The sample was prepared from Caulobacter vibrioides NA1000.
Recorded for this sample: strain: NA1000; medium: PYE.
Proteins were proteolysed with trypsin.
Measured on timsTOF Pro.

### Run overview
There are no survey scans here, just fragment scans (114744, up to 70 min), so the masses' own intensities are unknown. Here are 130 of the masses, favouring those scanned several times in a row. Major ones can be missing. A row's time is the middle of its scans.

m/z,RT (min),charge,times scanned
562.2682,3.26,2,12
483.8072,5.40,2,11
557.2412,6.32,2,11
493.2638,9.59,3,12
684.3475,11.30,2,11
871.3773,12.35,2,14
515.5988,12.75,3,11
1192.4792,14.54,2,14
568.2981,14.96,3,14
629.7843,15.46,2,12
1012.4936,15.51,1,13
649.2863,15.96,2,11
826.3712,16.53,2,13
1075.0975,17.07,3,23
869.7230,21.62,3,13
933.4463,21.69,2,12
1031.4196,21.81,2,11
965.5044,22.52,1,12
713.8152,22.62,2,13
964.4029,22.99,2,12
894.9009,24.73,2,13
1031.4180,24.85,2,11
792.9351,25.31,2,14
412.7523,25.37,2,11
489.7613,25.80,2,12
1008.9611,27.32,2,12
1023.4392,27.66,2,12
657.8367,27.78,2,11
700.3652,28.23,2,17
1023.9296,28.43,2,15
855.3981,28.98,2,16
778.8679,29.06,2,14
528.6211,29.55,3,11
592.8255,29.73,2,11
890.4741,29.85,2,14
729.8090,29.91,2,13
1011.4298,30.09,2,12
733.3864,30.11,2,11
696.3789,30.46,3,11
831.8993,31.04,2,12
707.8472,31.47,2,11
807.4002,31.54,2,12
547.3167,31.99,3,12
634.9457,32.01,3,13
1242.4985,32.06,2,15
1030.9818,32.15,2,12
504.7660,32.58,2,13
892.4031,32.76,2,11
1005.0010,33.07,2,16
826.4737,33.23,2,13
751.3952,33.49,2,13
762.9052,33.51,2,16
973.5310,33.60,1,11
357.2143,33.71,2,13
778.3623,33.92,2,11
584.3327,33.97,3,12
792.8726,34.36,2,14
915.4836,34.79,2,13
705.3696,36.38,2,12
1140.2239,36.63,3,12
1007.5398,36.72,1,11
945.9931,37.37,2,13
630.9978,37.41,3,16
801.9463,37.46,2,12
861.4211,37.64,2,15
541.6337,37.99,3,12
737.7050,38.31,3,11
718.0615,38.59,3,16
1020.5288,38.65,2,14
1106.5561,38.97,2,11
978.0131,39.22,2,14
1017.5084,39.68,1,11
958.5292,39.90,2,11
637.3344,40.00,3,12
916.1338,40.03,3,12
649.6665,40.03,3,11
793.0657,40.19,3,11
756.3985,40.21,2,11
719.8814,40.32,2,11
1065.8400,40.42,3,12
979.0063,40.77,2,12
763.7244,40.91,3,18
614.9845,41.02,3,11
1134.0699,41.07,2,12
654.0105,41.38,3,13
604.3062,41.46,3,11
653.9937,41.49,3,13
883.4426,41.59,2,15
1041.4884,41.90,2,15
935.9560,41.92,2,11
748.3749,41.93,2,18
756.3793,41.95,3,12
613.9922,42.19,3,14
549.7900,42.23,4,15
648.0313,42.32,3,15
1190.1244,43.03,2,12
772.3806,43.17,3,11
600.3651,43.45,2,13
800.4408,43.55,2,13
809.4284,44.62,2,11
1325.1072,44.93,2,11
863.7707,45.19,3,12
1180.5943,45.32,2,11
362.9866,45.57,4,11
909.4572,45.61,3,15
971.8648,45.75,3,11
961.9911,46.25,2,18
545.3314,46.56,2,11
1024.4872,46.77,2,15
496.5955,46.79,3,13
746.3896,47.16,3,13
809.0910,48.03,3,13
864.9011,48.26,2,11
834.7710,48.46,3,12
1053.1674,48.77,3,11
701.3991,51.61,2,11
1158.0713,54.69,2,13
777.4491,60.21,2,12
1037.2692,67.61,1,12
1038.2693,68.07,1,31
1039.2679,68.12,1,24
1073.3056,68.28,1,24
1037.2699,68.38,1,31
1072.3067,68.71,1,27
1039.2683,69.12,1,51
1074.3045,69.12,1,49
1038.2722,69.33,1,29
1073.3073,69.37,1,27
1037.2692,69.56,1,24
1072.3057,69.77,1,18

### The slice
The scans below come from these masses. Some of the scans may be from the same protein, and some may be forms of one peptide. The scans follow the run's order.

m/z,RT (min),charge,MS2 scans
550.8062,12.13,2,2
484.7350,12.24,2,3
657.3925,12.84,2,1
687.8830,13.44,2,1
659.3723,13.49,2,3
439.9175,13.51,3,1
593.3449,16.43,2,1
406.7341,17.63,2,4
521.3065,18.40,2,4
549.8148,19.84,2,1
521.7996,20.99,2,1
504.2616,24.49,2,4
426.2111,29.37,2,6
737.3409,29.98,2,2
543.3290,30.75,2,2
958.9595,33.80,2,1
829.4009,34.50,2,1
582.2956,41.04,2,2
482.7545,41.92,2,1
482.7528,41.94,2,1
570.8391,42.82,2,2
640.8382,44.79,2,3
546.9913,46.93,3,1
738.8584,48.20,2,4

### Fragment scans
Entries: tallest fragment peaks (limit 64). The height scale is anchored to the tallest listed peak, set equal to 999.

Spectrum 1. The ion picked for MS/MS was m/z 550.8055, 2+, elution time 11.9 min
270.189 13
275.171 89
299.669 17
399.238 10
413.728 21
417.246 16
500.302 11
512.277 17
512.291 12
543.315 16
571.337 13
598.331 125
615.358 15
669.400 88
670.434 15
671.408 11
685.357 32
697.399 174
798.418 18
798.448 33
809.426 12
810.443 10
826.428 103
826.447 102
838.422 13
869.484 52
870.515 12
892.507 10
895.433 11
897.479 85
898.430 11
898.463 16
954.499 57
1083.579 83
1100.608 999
Assignment: RLEQAVEAGK
Estimated probability: 0.99
Other candidates: none close
Source protein: Large ribosomal subunit protein uL15 (rplO, B8H4F3)
Peak annotations: y3 275.171, b2 270.189, b3 399.238, b5 598.331, b5^2 299.669, b6 697.399, b7 826.447, b7^2 413.728, b8 897.479, b9 954.499, y7-NH3 685.357, a6 669.400, a7 798.448, a8 869.484, prec 1100.608

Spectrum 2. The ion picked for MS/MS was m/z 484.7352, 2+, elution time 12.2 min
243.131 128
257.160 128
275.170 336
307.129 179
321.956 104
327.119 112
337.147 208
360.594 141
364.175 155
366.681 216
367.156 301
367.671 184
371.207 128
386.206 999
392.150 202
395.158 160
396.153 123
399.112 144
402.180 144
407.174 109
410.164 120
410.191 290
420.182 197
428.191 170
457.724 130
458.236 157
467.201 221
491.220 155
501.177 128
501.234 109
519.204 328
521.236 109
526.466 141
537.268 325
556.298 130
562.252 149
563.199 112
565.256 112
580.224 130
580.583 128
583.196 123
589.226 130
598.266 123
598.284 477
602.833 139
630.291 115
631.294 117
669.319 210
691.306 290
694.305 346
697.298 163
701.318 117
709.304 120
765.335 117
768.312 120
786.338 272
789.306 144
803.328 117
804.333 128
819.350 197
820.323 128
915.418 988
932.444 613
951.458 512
Assignment: LEQAVEAGK, carrying an aluminium ion in place of three protons (+23.958 Da) at an undetermined site
Estimated probability: 0.40
Other candidates: another sequence or form 0.60
Source protein: Large ribosomal subunit protein uL15 (rplO, B8H4F3), if the peptide is right
Peak annotations: y3 275.170, y6 598.284, y8^2 428.191, b2 243.131, b6 694.305, b7 765.335, y3-H2O 257.160, y4-H2O 410.164, y7-NH3 709.304, b8-H2O 804.333

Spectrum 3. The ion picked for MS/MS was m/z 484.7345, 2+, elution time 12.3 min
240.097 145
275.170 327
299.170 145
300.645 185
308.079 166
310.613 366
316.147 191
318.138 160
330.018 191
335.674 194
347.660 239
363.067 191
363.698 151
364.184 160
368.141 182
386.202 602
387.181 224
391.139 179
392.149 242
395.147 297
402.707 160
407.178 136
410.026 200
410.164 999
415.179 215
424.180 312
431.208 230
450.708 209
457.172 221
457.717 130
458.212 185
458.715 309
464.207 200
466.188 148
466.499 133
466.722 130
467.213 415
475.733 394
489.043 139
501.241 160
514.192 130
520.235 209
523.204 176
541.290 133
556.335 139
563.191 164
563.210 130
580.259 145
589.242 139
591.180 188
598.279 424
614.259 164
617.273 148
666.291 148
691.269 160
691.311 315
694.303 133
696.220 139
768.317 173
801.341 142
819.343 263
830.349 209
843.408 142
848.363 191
Assignment: no peptide assigned

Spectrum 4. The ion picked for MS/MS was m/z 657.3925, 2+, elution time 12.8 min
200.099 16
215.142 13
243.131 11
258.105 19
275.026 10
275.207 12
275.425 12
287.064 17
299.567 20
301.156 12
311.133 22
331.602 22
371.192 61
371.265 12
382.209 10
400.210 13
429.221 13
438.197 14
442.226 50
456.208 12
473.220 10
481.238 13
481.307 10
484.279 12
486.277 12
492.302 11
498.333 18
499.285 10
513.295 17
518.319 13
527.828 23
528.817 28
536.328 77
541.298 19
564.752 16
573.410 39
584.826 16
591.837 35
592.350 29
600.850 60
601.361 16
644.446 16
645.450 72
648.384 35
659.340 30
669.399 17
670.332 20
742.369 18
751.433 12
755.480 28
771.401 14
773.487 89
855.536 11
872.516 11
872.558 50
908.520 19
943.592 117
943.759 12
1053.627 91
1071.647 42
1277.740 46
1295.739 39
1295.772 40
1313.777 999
Assignment: LEQAVEAGKIKK
Estimated probability: 0.99
Other candidates: none close
Source protein: Large ribosomal subunit protein uL15 (rplO, B8H4F3)
Peak annotations: y2 275.207, y5 573.410, y6 644.446, y7 773.487, y8 872.558, y9 943.592, y10 1071.647, y10^2 536.328, y11^2 600.850, b2 243.131, b3 371.192, b4 442.226, b5 541.298, b6 670.332, y3-NH3 371.265, y7-H2O 755.480, y8-NH3 855.536, y10-H2O 1053.627, y11-H2O^2 591.837, a2 215.142, prec-H2O^2 648.384, prec 1313.777

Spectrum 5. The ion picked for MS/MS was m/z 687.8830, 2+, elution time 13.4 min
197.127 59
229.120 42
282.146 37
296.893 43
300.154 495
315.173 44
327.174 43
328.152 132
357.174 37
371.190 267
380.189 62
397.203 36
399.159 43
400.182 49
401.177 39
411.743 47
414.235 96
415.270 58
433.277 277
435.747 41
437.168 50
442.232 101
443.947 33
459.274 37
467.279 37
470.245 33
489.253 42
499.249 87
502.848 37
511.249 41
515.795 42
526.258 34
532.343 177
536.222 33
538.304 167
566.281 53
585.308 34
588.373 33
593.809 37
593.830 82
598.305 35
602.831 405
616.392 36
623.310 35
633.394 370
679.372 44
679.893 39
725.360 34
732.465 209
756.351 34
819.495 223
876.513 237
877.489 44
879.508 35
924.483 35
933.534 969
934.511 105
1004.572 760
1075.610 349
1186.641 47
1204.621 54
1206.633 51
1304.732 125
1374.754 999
Assignment: AVEAAGGSVTVTK[+57.0215]K
Estimated probability: 0.65
Other candidates: AVEAAGGSVTVTKK[+57.0215] 0.05; another sequence or form 0.30
Source protein: Large ribosomal subunit protein uL15 (rplO, B8H4F3), if the peptide is right
Peak annotations, assuming the first: y3 433.277, y4 532.343, y5 633.394, y6 732.465, y7 819.495, y8 876.513, y9 933.534, y10 1004.572, y11 1075.610, y11^2 538.304, y12^2 602.831, b3 300.154, b4 371.190, b5 442.232, b6 499.249, y3-H2O 415.270, y12-H2O 1186.641, y12-H2O^2 593.830, b3-H2O 282.146, b11-H2O 924.483, a5 414.235, prec-NH3^2 679.372, prec 1374.754, int(VE) 229.120

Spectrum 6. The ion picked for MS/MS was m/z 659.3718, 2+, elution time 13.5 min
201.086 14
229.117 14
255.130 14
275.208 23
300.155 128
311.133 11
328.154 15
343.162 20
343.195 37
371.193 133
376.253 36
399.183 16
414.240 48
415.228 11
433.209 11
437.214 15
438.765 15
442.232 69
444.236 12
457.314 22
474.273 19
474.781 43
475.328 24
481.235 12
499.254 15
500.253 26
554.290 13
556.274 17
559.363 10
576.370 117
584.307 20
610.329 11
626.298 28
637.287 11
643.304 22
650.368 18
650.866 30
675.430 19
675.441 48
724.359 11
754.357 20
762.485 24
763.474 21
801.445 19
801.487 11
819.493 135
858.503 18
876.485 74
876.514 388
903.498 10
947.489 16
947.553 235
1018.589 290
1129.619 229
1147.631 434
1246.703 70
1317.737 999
Assignment: AVEAAGGSVTVTKK
Estimated probability: 0.99
Other candidates: none close
Source protein: Large ribosomal subunit protein uL15 (rplO, B8H4F3)
Peak annotations: y2 275.208, y3 376.253, y4 475.328, y5 576.370, y6 675.441, y8 819.493, y9 876.514, y9^2 438.765, y10 947.553, y10^2 474.273, y11 1018.589, y12 1147.631, y13 1246.703, b3 300.155, b4 371.193, b5 442.232, b6 499.254, b7 556.274, b8 643.304, y4-H2O 457.314, y8-H2O 801.487, y9-H2O 858.503, y12-H2O 1129.619, b6-H2O 481.235, b9-H2O 724.359, a4 343.195, prec-H2O^2 650.368, prec-NH3^2 650.866, prec 1317.737, int(EA) 201.086, int(VE) 229.117

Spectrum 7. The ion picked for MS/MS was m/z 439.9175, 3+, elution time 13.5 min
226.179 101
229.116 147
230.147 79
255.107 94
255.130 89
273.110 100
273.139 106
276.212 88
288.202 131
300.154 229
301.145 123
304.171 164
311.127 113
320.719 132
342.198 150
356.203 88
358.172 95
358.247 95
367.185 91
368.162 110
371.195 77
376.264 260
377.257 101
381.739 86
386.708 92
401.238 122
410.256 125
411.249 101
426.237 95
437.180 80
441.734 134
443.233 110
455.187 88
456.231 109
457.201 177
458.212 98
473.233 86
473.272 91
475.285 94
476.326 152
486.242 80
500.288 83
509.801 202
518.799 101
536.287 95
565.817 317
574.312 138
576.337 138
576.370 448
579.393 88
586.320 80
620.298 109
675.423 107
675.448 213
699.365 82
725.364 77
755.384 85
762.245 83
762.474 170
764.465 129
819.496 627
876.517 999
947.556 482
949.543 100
The same neutral mass as scan 6, at another charge and at about the same time. The peaks in common include scan 6's b3, b4, y5, y6, y8, y9 and y10.
Assignment: AVEAAGGSVTVTKK
Estimated probability: 0.99
Other candidates: none close
Source protein: Large ribosomal subunit protein uL15 (rplO, B8H4F3)
Peak annotations: y5 576.370, y6 675.448, y7 762.474, y7^2 381.739, y8 819.496, y8^2 410.256, y9 876.517, y10 947.556, y11^2 509.801, y12^2 574.312, b3 300.154, b4 371.195, b13^2 586.320, y3-H2O 358.247, y8-H2O^2 401.238, y12-NH3^2 565.817

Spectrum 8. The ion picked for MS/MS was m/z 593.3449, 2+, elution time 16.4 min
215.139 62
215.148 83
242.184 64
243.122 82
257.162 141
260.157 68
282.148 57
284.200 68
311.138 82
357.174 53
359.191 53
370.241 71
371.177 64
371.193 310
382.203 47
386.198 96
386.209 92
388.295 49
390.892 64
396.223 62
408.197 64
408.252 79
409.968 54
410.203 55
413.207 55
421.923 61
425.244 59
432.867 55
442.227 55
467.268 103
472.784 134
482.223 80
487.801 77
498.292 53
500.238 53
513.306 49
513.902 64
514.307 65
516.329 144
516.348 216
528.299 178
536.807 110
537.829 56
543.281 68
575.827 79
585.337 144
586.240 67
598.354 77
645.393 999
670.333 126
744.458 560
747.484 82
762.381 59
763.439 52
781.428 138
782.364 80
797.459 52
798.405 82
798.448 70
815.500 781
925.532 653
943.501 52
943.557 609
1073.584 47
Compared with scan 4, this peptide measures about 128.10 Da lighter. Shared peaks include that scan's b3, b4 and b6. Moved by the same mass: scan 4's y6 to 516.348 (y5 here), y7 to 645.393 (y6 here), y8 to 744.458 (y7 here), y9 to 815.500 (y8 here), y10 to 943.557 (y9 here).
Assignment: LEQAVEAGKIK
Estimated probability: 0.99
Other candidates: none close
Source protein: Large ribosomal subunit protein uL15 (rplO, B8H4F3)
Peak annotations: y3 388.295, y5 516.348, y6 645.393, y7 744.458, y8 815.500, y8^2 408.252, y9 943.557, y10^2 536.807, b3 371.193, b4 442.227, b6 670.333, b8 798.405, y2-H2O 242.184, y9-H2O 925.532, y10-NH3^2 528.299, a2 215.139, int(AGK) 257.162, int(VEAG) 357.174

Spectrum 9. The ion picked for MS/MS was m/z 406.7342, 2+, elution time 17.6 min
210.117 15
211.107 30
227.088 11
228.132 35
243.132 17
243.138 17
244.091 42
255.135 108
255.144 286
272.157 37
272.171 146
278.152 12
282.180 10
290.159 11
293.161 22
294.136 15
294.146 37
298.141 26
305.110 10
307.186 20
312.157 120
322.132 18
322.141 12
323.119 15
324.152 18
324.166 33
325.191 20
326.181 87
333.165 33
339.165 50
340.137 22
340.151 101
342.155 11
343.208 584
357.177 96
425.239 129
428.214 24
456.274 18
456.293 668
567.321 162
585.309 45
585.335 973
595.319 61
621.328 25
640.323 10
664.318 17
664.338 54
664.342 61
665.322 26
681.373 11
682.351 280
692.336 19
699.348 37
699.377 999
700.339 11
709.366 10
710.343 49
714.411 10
Assignment: LNELAPR
Estimated probability: 0.99
Other candidates: none close
Source protein: Large ribosomal subunit protein uL15 (rplO, B8H4F3)
Peak annotations: y2 272.171, y3 343.208, y4 456.293, y5 585.335, y6 699.377, b2 228.132, b3 357.177, y2-NH3 255.144, y3-NH3 326.181, y5-H2O 567.321, y6-H2O 681.373, y6-NH3 682.351, b2-NH3 211.107, b3-H2O 339.165, b3-NH3 340.151, b6-NH3 621.328, int(EL) 243.132, int(NE) 244.091, int(LAP) 282.180, int(NELA) 428.214

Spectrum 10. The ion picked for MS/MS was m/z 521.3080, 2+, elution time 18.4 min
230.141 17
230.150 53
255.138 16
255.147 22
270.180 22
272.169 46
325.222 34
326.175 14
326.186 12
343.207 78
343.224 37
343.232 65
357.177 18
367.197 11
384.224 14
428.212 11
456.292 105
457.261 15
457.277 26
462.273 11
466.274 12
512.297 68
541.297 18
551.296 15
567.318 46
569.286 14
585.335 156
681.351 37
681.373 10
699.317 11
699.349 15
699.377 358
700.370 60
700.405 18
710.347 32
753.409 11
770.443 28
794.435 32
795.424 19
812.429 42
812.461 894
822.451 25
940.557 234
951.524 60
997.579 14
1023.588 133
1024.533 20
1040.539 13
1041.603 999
Relative to scan 9, the neutral mass is about 229.15 Da heavier. Recurring here: that scan's y2, y3, y4, y5 and y6. Moved by the same mass: that scan's b2 to 457.277 (b4 here).
Assignment: TKLNELAPR
Estimated probability: 0.99
Other candidates: none close
Source protein: Large ribosomal subunit protein uL15 (rplO, B8H4F3)
Peak annotations: y2 272.169, y3 343.207, y4 456.292, y5 585.335, y6 699.377, y7 812.461, y8 940.557, b2 230.150, b3 343.232, b4 457.277, b7 770.443, y2-NH3 255.147, y3-NH3 326.186, y5-H2O 567.318, y6-H2O 681.373, y8-NH3^2 462.273, b3-H2O 325.222, b5-NH3 569.286, b7-NH3 753.409, prec-H2O^2 512.297, prec 1041.603, int(LNE) 357.177, int(NELA) 428.212

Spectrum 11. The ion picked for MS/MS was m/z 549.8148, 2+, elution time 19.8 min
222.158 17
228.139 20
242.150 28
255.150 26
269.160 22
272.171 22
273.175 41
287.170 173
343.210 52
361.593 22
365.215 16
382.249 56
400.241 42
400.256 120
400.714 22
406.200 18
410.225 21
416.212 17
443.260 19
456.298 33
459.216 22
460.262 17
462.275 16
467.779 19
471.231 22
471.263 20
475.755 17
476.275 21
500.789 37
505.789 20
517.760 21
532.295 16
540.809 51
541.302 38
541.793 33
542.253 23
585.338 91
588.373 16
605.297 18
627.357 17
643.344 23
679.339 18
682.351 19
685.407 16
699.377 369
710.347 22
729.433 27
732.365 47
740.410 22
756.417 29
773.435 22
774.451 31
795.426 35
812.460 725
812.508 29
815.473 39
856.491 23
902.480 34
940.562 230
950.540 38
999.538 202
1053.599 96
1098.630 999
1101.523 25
Relative to scan 10, this peptide measures about 57.01 Da heavier. Shared peaks include that scan's y2, y3, y4, y5, y6 and y7. Shifted by that mass: scan 10's b2 to 287.170.
Assignment: TK[+57.0215]LNELAPR
Estimated probability: 0.60
Other candidates: [+57.0215]-TKLNELAPR 0.25; another sequence or form 0.15
Source protein: Large ribosomal subunit protein uL15 (rplO, B8H4F3)
Peak annotations, assuming the first: y2 272.171, y3 343.210, y4 456.298, y5 585.338, y6 699.377, y7 812.460, b2 287.170, b3 400.256, b5 643.344, b6 756.417, y2-NH3 255.150, y6-NH3 682.351, y7-NH3 795.426, b2-H2O 269.160, b3-H2O 382.249, prec-H2O^2 540.809, prec-NH3^2 541.302, prec 1098.630

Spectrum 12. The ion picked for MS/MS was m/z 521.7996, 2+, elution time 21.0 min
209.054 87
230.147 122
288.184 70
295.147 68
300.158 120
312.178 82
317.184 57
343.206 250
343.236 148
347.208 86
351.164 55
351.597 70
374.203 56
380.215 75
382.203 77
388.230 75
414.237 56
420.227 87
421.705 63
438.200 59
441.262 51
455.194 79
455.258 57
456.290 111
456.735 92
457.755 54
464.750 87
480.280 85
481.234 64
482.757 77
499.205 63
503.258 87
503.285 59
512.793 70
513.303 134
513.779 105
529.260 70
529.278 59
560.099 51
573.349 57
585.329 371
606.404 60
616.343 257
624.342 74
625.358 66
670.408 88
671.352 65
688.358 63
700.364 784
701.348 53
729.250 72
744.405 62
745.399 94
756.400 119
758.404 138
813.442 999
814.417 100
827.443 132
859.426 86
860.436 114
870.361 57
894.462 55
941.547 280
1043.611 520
Compared with scan 10, the neutral mass is about 0.98 Da heavier. Recurring here: that scan's b2, b3, y3, y4 and y5. Shifted by that mass: scan 10's y6 to 700.364, y7 to 813.442, y8 to 941.547.
Assignment: TKLN[+0.9840]ELAPR
Estimated probability: 0.99
Other candidates: none close
Source protein: Large ribosomal subunit protein uL15 (rplO, B8H4F3)
Peak annotations: y3 343.206, y4 456.290, y5 585.329, y6 700.364, y7 813.442, y8 941.547, b2 230.147, b3 343.236, prec-H2O^2 512.793

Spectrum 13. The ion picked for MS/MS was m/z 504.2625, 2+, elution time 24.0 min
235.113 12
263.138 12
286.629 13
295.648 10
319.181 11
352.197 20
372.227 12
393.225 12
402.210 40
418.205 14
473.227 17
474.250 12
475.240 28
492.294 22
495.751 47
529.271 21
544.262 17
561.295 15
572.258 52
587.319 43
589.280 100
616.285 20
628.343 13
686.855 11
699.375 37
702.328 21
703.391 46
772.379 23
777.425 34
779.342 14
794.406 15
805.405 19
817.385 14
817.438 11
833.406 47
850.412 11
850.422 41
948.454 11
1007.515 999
Assignment: RGFNNPFR
Estimated probability: 0.99
Other candidates: none close
Source protein: Large ribosomal subunit protein uL15 (rplO, B8H4F3)
Peak annotations: y6 794.406, b4 475.240, b5 589.280, b7 833.406, y3-NH3 402.210, b5-NH3 572.258, b5-NH3^2 286.629, a7 805.405, prec-NH3^2 495.751, prec 1007.515

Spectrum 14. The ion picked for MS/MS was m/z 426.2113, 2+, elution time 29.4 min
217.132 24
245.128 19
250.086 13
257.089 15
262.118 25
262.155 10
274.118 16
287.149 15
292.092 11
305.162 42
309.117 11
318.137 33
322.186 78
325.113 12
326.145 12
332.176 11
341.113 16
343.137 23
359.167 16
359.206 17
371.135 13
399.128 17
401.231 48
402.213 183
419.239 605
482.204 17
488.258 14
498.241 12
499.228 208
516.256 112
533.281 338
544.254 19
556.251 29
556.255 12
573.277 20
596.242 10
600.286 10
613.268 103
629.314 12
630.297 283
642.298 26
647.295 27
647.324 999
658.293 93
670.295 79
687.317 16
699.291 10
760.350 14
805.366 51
Assignment: GFNNPFR
Estimated probability: 0.99
Other candidates: none close
Source protein: Large ribosomal subunit protein uL15 (rplO, B8H4F3)
Peak annotations: y2 322.186, y3 419.239, y4 533.281, y5 647.324, y2-NH3 305.162, y3-H2O 401.231, y3-NH3 402.213, y4-NH3 516.256, y5-NH3 630.297, int(PF-CO) 217.132, int(PF) 245.128, int(FN) 262.118, int(NNP) 326.145

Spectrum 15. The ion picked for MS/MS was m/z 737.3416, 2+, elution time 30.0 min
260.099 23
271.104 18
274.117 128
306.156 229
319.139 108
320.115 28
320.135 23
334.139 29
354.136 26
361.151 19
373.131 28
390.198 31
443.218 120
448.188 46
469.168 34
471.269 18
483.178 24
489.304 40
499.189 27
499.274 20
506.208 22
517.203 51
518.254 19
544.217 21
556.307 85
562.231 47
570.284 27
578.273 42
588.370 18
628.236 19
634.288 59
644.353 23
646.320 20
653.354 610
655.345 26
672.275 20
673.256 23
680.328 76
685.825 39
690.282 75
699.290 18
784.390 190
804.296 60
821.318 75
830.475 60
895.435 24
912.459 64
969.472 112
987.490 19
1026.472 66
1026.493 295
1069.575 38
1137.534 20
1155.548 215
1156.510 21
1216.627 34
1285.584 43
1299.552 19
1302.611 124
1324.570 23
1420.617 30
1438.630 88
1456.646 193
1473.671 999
Assignment: NGFEGGQMPLHMR
Estimated probability: 0.99
Other candidates: none close
Source protein: Large ribosomal subunit protein uL15 (rplO, B8H4F3)
Peak annotations: y2 306.156, y3 443.218, y4 556.307, y5 653.354, y6 784.390, y7 912.459, y8 969.472, y9 1026.493, y10 1155.548, y10^2 578.273, y11 1302.611, y12^2 680.328, b3 319.139, b4 448.188, b6 562.231, b7 690.282, b8 821.318, b12 1299.552, y7-NH3 895.435, y10-H2O 1137.534, y11-NH3 1285.584, b6-H2O 544.217, b7-H2O 672.275, b7-NH3 673.256, b8-NH3 804.296, prec 1473.671, int(GFE) 334.139

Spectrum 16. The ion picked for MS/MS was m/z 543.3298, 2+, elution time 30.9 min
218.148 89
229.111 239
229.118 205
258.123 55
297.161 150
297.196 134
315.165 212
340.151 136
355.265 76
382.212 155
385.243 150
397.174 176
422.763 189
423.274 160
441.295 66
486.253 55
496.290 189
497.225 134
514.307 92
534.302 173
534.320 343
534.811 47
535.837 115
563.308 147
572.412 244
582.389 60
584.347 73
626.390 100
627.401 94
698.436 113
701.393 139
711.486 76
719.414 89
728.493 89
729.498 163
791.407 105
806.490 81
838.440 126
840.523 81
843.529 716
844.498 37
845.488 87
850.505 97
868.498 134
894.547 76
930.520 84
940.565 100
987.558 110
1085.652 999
Assignment: ELDGVKLLAK
Estimated probability: 0.90
Other candidates: none close
Source protein: Large ribosomal subunit protein uL15 (rplO, B8H4F3)
Peak annotations: y2 218.148, y5 572.412, y7 728.493, y8 843.529, b8 868.498, y7-NH3 711.486, b3-H2O 340.151, b4-H2O 397.174, b8-H2O 850.505, prec-H2O^2 534.320, prec-NH3^2 534.811, prec 1085.652, int(KLL) 355.265

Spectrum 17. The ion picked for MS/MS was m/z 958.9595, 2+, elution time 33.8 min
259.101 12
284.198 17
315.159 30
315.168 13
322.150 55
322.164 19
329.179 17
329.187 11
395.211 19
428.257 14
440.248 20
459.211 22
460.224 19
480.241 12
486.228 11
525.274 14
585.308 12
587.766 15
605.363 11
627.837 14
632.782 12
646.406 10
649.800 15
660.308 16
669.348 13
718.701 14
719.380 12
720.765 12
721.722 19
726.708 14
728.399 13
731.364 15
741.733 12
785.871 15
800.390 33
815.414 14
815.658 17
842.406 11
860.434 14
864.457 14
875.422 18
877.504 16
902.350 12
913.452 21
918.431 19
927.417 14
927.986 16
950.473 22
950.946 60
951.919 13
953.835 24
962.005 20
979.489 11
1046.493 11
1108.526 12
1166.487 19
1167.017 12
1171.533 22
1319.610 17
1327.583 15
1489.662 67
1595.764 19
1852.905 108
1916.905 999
Assignment: SGVAINGFEGGQMPLHM[+15.9949]R
Estimated probability: 0.90
Other candidates: none close
Source protein: Large ribosomal subunit protein uL15 (rplO, B8H4F3)
Peak annotations: y2 322.150, y3 459.211, y5 669.348, y6 800.390, y10 1171.533, y13 1489.662, b4 315.168, b9 875.422, b16 1595.764, y3-CH4SO 395.211, prec 1916.905

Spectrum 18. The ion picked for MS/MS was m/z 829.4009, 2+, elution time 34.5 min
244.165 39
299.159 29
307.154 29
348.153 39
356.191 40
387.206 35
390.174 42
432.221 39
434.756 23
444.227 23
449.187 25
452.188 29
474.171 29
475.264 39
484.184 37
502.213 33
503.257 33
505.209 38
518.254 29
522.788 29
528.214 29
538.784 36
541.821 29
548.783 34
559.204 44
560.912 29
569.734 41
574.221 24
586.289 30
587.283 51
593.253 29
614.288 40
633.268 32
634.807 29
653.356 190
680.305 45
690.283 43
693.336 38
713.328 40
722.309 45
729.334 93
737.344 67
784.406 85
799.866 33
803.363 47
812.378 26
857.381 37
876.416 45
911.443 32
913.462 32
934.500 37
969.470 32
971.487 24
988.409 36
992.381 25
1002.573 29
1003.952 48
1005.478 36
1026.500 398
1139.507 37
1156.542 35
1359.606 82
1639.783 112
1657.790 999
Relative to scan 15, the neutral mass is about 184.12 Da heavier. The peaks in common include scan 15's y5, y6, y8 and y9. Shifted by that mass: that scan's b3 to 503.257 (b5 here).
Assignment: AINGFEGGQMPLHMR
Estimated probability: 0.99
Other candidates: none close
Source protein: Large ribosomal subunit protein uL15 (rplO, B8H4F3)
Peak annotations: y5 653.356, y6 784.406, y8 969.470, y9 1026.500, y12 1359.606, y12^2 680.305, y13^2 737.344, b4 356.191, b5 503.257, b6-H2O 614.288, b8-NH3 729.334, b9-NH3 857.381, b10-NH3 988.409, a5 475.264, prec 1657.790, int(INGF) 432.221

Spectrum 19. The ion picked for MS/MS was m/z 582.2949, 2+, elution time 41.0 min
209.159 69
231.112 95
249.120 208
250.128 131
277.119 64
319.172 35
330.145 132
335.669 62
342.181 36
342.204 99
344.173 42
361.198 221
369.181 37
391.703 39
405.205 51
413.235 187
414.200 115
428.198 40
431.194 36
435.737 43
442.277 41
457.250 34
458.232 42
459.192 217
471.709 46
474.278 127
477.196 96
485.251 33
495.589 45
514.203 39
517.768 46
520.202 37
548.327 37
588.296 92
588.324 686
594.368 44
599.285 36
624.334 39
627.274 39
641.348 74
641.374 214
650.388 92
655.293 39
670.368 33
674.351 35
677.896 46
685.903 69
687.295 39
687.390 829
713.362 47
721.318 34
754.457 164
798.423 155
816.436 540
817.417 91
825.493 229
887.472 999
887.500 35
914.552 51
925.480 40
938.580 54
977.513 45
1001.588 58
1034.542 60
Assignment: EFAEVNLWR
Estimated probability: 0.99
Other candidates: none close
Source protein: Large ribosomal subunit protein uL15 (rplO, B8H4F3)
Peak annotations: y2 361.198, y3 474.278, y4 588.324, y5 687.390, y6 816.436, y7 887.472, y8 1034.542, y8^2 517.768, b2 277.119, b4 477.196, y2-NH3 344.173, y3-NH3 457.250, y5-NH3 670.368, y6-H2O 798.423, b3-H2O 330.145, b4-H2O 459.192, a2 249.120, int(AEVN) 414.200

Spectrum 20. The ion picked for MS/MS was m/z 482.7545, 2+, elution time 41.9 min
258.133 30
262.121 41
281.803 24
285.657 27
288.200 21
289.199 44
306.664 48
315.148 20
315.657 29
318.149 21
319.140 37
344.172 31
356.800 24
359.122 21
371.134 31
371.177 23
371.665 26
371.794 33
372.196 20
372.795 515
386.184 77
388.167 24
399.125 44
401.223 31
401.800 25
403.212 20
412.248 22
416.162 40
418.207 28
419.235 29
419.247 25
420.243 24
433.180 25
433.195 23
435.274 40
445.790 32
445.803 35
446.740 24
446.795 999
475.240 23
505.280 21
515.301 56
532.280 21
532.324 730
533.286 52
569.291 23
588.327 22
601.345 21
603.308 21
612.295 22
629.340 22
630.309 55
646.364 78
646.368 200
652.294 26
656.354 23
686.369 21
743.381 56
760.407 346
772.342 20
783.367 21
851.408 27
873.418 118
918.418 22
Compared with scan 14, the neutral mass is about 113.09 Da heavier. Shifted by that mass: scan 14's y2 to 435.274 (y3 here), y3 to 532.324 (y4 here), y4 to 646.368 (y5 here), y5 to 760.407 (y6 here).
Assignment: GFNNPFRL
Estimated probability: 0.99
Other candidates: none close
Source protein: Large ribosomal subunit protein uL15 (rplO, B8H4F3)
Peak annotations: y2 288.200, y3 435.274, y4 532.324, y5 646.368, y6 760.407, b3 319.140, b4 433.180, y4-NH3 515.301, y5-NH3 629.340, y6-NH3 743.381, y6-NH3^2 372.196, b4-NH3 416.162

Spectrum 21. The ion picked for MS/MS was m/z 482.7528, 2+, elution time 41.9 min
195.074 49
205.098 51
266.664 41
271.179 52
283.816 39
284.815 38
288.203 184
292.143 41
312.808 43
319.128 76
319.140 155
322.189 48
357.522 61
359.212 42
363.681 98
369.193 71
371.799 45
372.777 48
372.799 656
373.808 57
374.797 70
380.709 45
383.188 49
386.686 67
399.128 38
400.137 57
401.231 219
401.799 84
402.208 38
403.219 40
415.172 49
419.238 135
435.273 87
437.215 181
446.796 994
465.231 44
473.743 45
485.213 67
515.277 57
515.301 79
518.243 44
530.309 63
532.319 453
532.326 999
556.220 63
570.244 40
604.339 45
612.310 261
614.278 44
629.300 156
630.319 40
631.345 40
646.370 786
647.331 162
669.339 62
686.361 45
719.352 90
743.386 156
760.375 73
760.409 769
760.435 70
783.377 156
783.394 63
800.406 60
Same precursor as scan 20 and at about the same time. Recurring here: that scan's b3, y2, y3, y4, y5 and y6.
Assignment: GFNNPFRL
Estimated probability: 0.98
Other candidates: none close
Source protein: Large ribosomal subunit protein uL15 (rplO, B8H4F3)
Peak annotations: y2 288.203, y3 435.273, y4 532.326, y4^2 266.664, y5 646.370, y6 760.409, y6^2 380.709, b2 205.098, b3 319.140, y2-NH3 271.179, y4-NH3 515.301, y6-NH3 743.386, b4-H2O 415.172, prec-H2O^2 473.743, int(PFR) 401.231, int(NPFR) 515.277

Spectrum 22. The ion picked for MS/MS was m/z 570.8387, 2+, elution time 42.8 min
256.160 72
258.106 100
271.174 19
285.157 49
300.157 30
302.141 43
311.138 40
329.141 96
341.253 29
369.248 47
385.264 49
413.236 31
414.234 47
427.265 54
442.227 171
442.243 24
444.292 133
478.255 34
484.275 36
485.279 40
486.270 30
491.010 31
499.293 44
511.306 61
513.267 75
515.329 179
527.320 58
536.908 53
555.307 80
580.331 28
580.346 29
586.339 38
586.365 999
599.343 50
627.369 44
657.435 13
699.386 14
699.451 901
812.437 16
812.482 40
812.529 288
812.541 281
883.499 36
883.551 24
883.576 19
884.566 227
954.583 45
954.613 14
Assignment: DAAALIAAGVIR
Estimated probability: 0.99
Other candidates: none close
Source protein: Large ribosomal subunit protein uL15 (rplO, B8H4F3)
Peak annotations: y4 444.292, y5 515.329, y6 586.365, y7 699.451, y8 812.541, y9 883.576, y10 954.613, b3 258.106, b4 329.141, b5 442.227, b6 555.307, y2-NH3 271.174, y4-NH3 427.265, b4-H2O 311.138, a5 414.234, a6 527.320, int(AALI) 369.248

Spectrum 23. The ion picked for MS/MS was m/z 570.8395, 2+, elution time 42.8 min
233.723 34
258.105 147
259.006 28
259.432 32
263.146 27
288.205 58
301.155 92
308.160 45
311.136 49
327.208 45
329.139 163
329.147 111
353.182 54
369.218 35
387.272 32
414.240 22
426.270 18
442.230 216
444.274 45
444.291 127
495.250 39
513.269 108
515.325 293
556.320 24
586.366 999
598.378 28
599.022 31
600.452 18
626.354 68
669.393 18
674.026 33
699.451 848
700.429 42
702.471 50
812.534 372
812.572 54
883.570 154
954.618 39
The same precursor as scan 22 and at about the same time. The peaks in common include scan 22's b5, y4, y5, y6, y7, y8, y9 and y10.
Assignment: DAAALIAAGVIR
Estimated probability: 0.99
Other candidates: none close
Source protein: Large ribosomal subunit protein uL15 (rplO, B8H4F3)
Peak annotations: y2 288.205, y3 387.272, y4 444.291, y5 515.325, y6 586.366, y7 699.451, y8 812.534, y9 883.570, y10 954.618, b3 258.105, b4 329.147, b5 442.230, b7 626.354, b4-H2O 311.136

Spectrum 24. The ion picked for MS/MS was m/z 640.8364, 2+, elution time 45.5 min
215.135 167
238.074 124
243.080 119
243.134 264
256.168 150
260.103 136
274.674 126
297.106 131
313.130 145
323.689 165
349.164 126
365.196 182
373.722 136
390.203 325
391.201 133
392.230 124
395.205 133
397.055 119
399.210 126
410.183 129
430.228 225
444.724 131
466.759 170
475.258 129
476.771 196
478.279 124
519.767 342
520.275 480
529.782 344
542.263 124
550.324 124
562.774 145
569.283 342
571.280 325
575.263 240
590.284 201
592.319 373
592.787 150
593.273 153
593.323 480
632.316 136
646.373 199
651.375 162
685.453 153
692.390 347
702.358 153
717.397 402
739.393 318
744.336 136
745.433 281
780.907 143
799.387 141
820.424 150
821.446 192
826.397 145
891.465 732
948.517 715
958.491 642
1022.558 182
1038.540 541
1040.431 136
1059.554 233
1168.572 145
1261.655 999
Assignment: LEFAEVNLW[+3.9949]R
Estimated probability: 0.90
Other candidates: none close
Source protein: Large ribosomal subunit protein uL15 (rplO, B8H4F3)
Peak annotations: y2 365.196, y3 478.279, y4 592.319, y6 820.424, y7 891.465, y8 1038.540, y8^2 519.767, b2 243.134, b3 390.203, b5 590.284, prec-NH3^2 632.316

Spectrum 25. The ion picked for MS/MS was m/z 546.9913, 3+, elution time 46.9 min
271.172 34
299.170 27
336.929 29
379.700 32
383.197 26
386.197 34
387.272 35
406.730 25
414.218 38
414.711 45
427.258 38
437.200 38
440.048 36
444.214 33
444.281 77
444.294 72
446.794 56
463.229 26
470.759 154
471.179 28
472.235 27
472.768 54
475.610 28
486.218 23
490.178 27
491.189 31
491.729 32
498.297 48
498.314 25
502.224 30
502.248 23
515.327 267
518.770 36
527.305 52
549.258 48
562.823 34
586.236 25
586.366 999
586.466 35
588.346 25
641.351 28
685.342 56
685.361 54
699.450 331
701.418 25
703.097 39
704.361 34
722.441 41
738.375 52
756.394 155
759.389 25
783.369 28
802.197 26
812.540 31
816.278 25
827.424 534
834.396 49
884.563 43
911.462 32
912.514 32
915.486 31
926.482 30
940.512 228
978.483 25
Relative to scan 23, the neutral mass is about 498.29 Da heavier. Shared peaks include scan 23's y3, y4, y5, y6, y7 and y8. Shifted by that mass: scan 23's b3 to 756.394 (b8 here), b4 to 827.424 (b9 here), b5 to 940.512 (b10 here).
Assignment: KGAELDAAALIAAGVIR
Estimated probability: 0.99
Other candidates: none close
Source protein: Large ribosomal subunit protein uL15 (rplO, B8H4F3)
Peak annotations: y3 387.272, y4 444.294, y5 515.327, y6 586.366, y7 699.450, y8 812.540, b4 386.197, b7 685.361, b8 756.394, b9 827.424, b9^2 414.218, b10 940.512, b10^2 470.759, b11^2 527.305, b12^2 562.823, y2-NH3 271.172, y4-NH3 427.258, y5-NH3 498.297, b8-H2O 738.375, a10 912.514, int(AAGV) 299.170

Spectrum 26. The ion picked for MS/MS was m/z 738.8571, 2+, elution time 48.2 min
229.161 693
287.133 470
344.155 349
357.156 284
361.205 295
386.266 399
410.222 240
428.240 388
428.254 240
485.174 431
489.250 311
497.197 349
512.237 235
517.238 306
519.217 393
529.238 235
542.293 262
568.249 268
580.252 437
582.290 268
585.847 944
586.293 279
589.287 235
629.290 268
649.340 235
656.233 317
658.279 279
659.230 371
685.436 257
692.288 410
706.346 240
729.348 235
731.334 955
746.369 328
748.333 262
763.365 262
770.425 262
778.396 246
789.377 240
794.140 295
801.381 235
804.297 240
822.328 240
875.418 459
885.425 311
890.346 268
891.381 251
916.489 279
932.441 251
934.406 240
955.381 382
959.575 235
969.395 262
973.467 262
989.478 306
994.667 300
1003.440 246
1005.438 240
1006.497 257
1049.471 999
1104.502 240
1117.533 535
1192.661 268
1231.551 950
Compared with scan 17, the neutral mass is about 440.20 Da lighter. Shared peaks include that scan's b9. Shifted by that mass: that scan's y10 to 731.334 (y7 here), y13 to 1049.471 (y10 here).
Assignment: SGVAINGFEGGQMPL
Estimated probability: 0.99
Other candidates: none close
Source protein: Large ribosomal subunit protein uL15 (rplO, B8H4F3)
Peak annotations: y7 731.334, y10 1049.471, b5 428.254, b6 542.293, b8 746.369, b9 875.418, b10 932.441, b11 989.478, b12 1117.533, b7-NH3 582.290, b8-NH3 729.348, b13-NH3 1231.551, int(QMP) 357.156

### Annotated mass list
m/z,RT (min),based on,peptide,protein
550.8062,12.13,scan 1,RLEQAVEAGK,rplO
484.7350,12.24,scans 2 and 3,"LEQAVEAGK plus an aluminium ion in place of three protons (+23.958 Da), site not determined (only a guess)","rplO, if the peptide is right"
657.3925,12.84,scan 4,LEQAVEAGKIKK,rplO
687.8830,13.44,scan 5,AVEAAGGSVTVTK[+57.0215]K (uncertain),"rplO, if the peptide is right"
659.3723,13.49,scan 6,AVEAAGGSVTVTKK,rplO
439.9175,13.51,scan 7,AVEAAGGSVTVTKK,rplO
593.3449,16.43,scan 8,LEQAVEAGKIK,rplO
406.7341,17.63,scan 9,LNELAPR,rplO
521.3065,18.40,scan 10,TKLNELAPR,rplO
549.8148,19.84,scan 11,TK[+57.0215]LNELAPR (site uncertain),rplO
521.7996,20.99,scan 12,TKLN[+0.9840]ELAPR,rplO
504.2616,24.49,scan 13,RGFNNPFR,rplO
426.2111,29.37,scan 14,GFNNPFR,rplO
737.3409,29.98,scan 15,NGFEGGQMPLHMR,rplO
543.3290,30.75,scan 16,ELDGVKLLAK,rplO
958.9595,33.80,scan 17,SGVAINGFEGGQMPLHM[+15.9949]R,rplO
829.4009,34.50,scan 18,AINGFEGGQMPLHMR,rplO
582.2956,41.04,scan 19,EFAEVNLWR,rplO
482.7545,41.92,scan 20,GFNNPFRL,rplO
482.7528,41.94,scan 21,GFNNPFRL,rplO
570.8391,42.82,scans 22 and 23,DAAALIAAGVIR,rplO
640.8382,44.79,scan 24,LEFAEVNLW[+3.9949]R,rplO
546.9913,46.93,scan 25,KGAELDAAALIAAGVIR,rplO
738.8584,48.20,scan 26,SGVAINGFEGGQMPL,rplO

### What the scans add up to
- Scans 1, 4, 6, 7, 8, 9, 10, 11, 12, 13, 14, 15, 16, 17, 18, 19, 20, 21, 22, 23, 24, 25 and 26: 18 peptides of Large ribosomal subunit protein uL15 (rplO, B8H4F3). These scans cover residues 2-10, 43-60, 64-109, 111-120 and 141-154 of its 161 residues. Scans 2 and 5 may belong here too.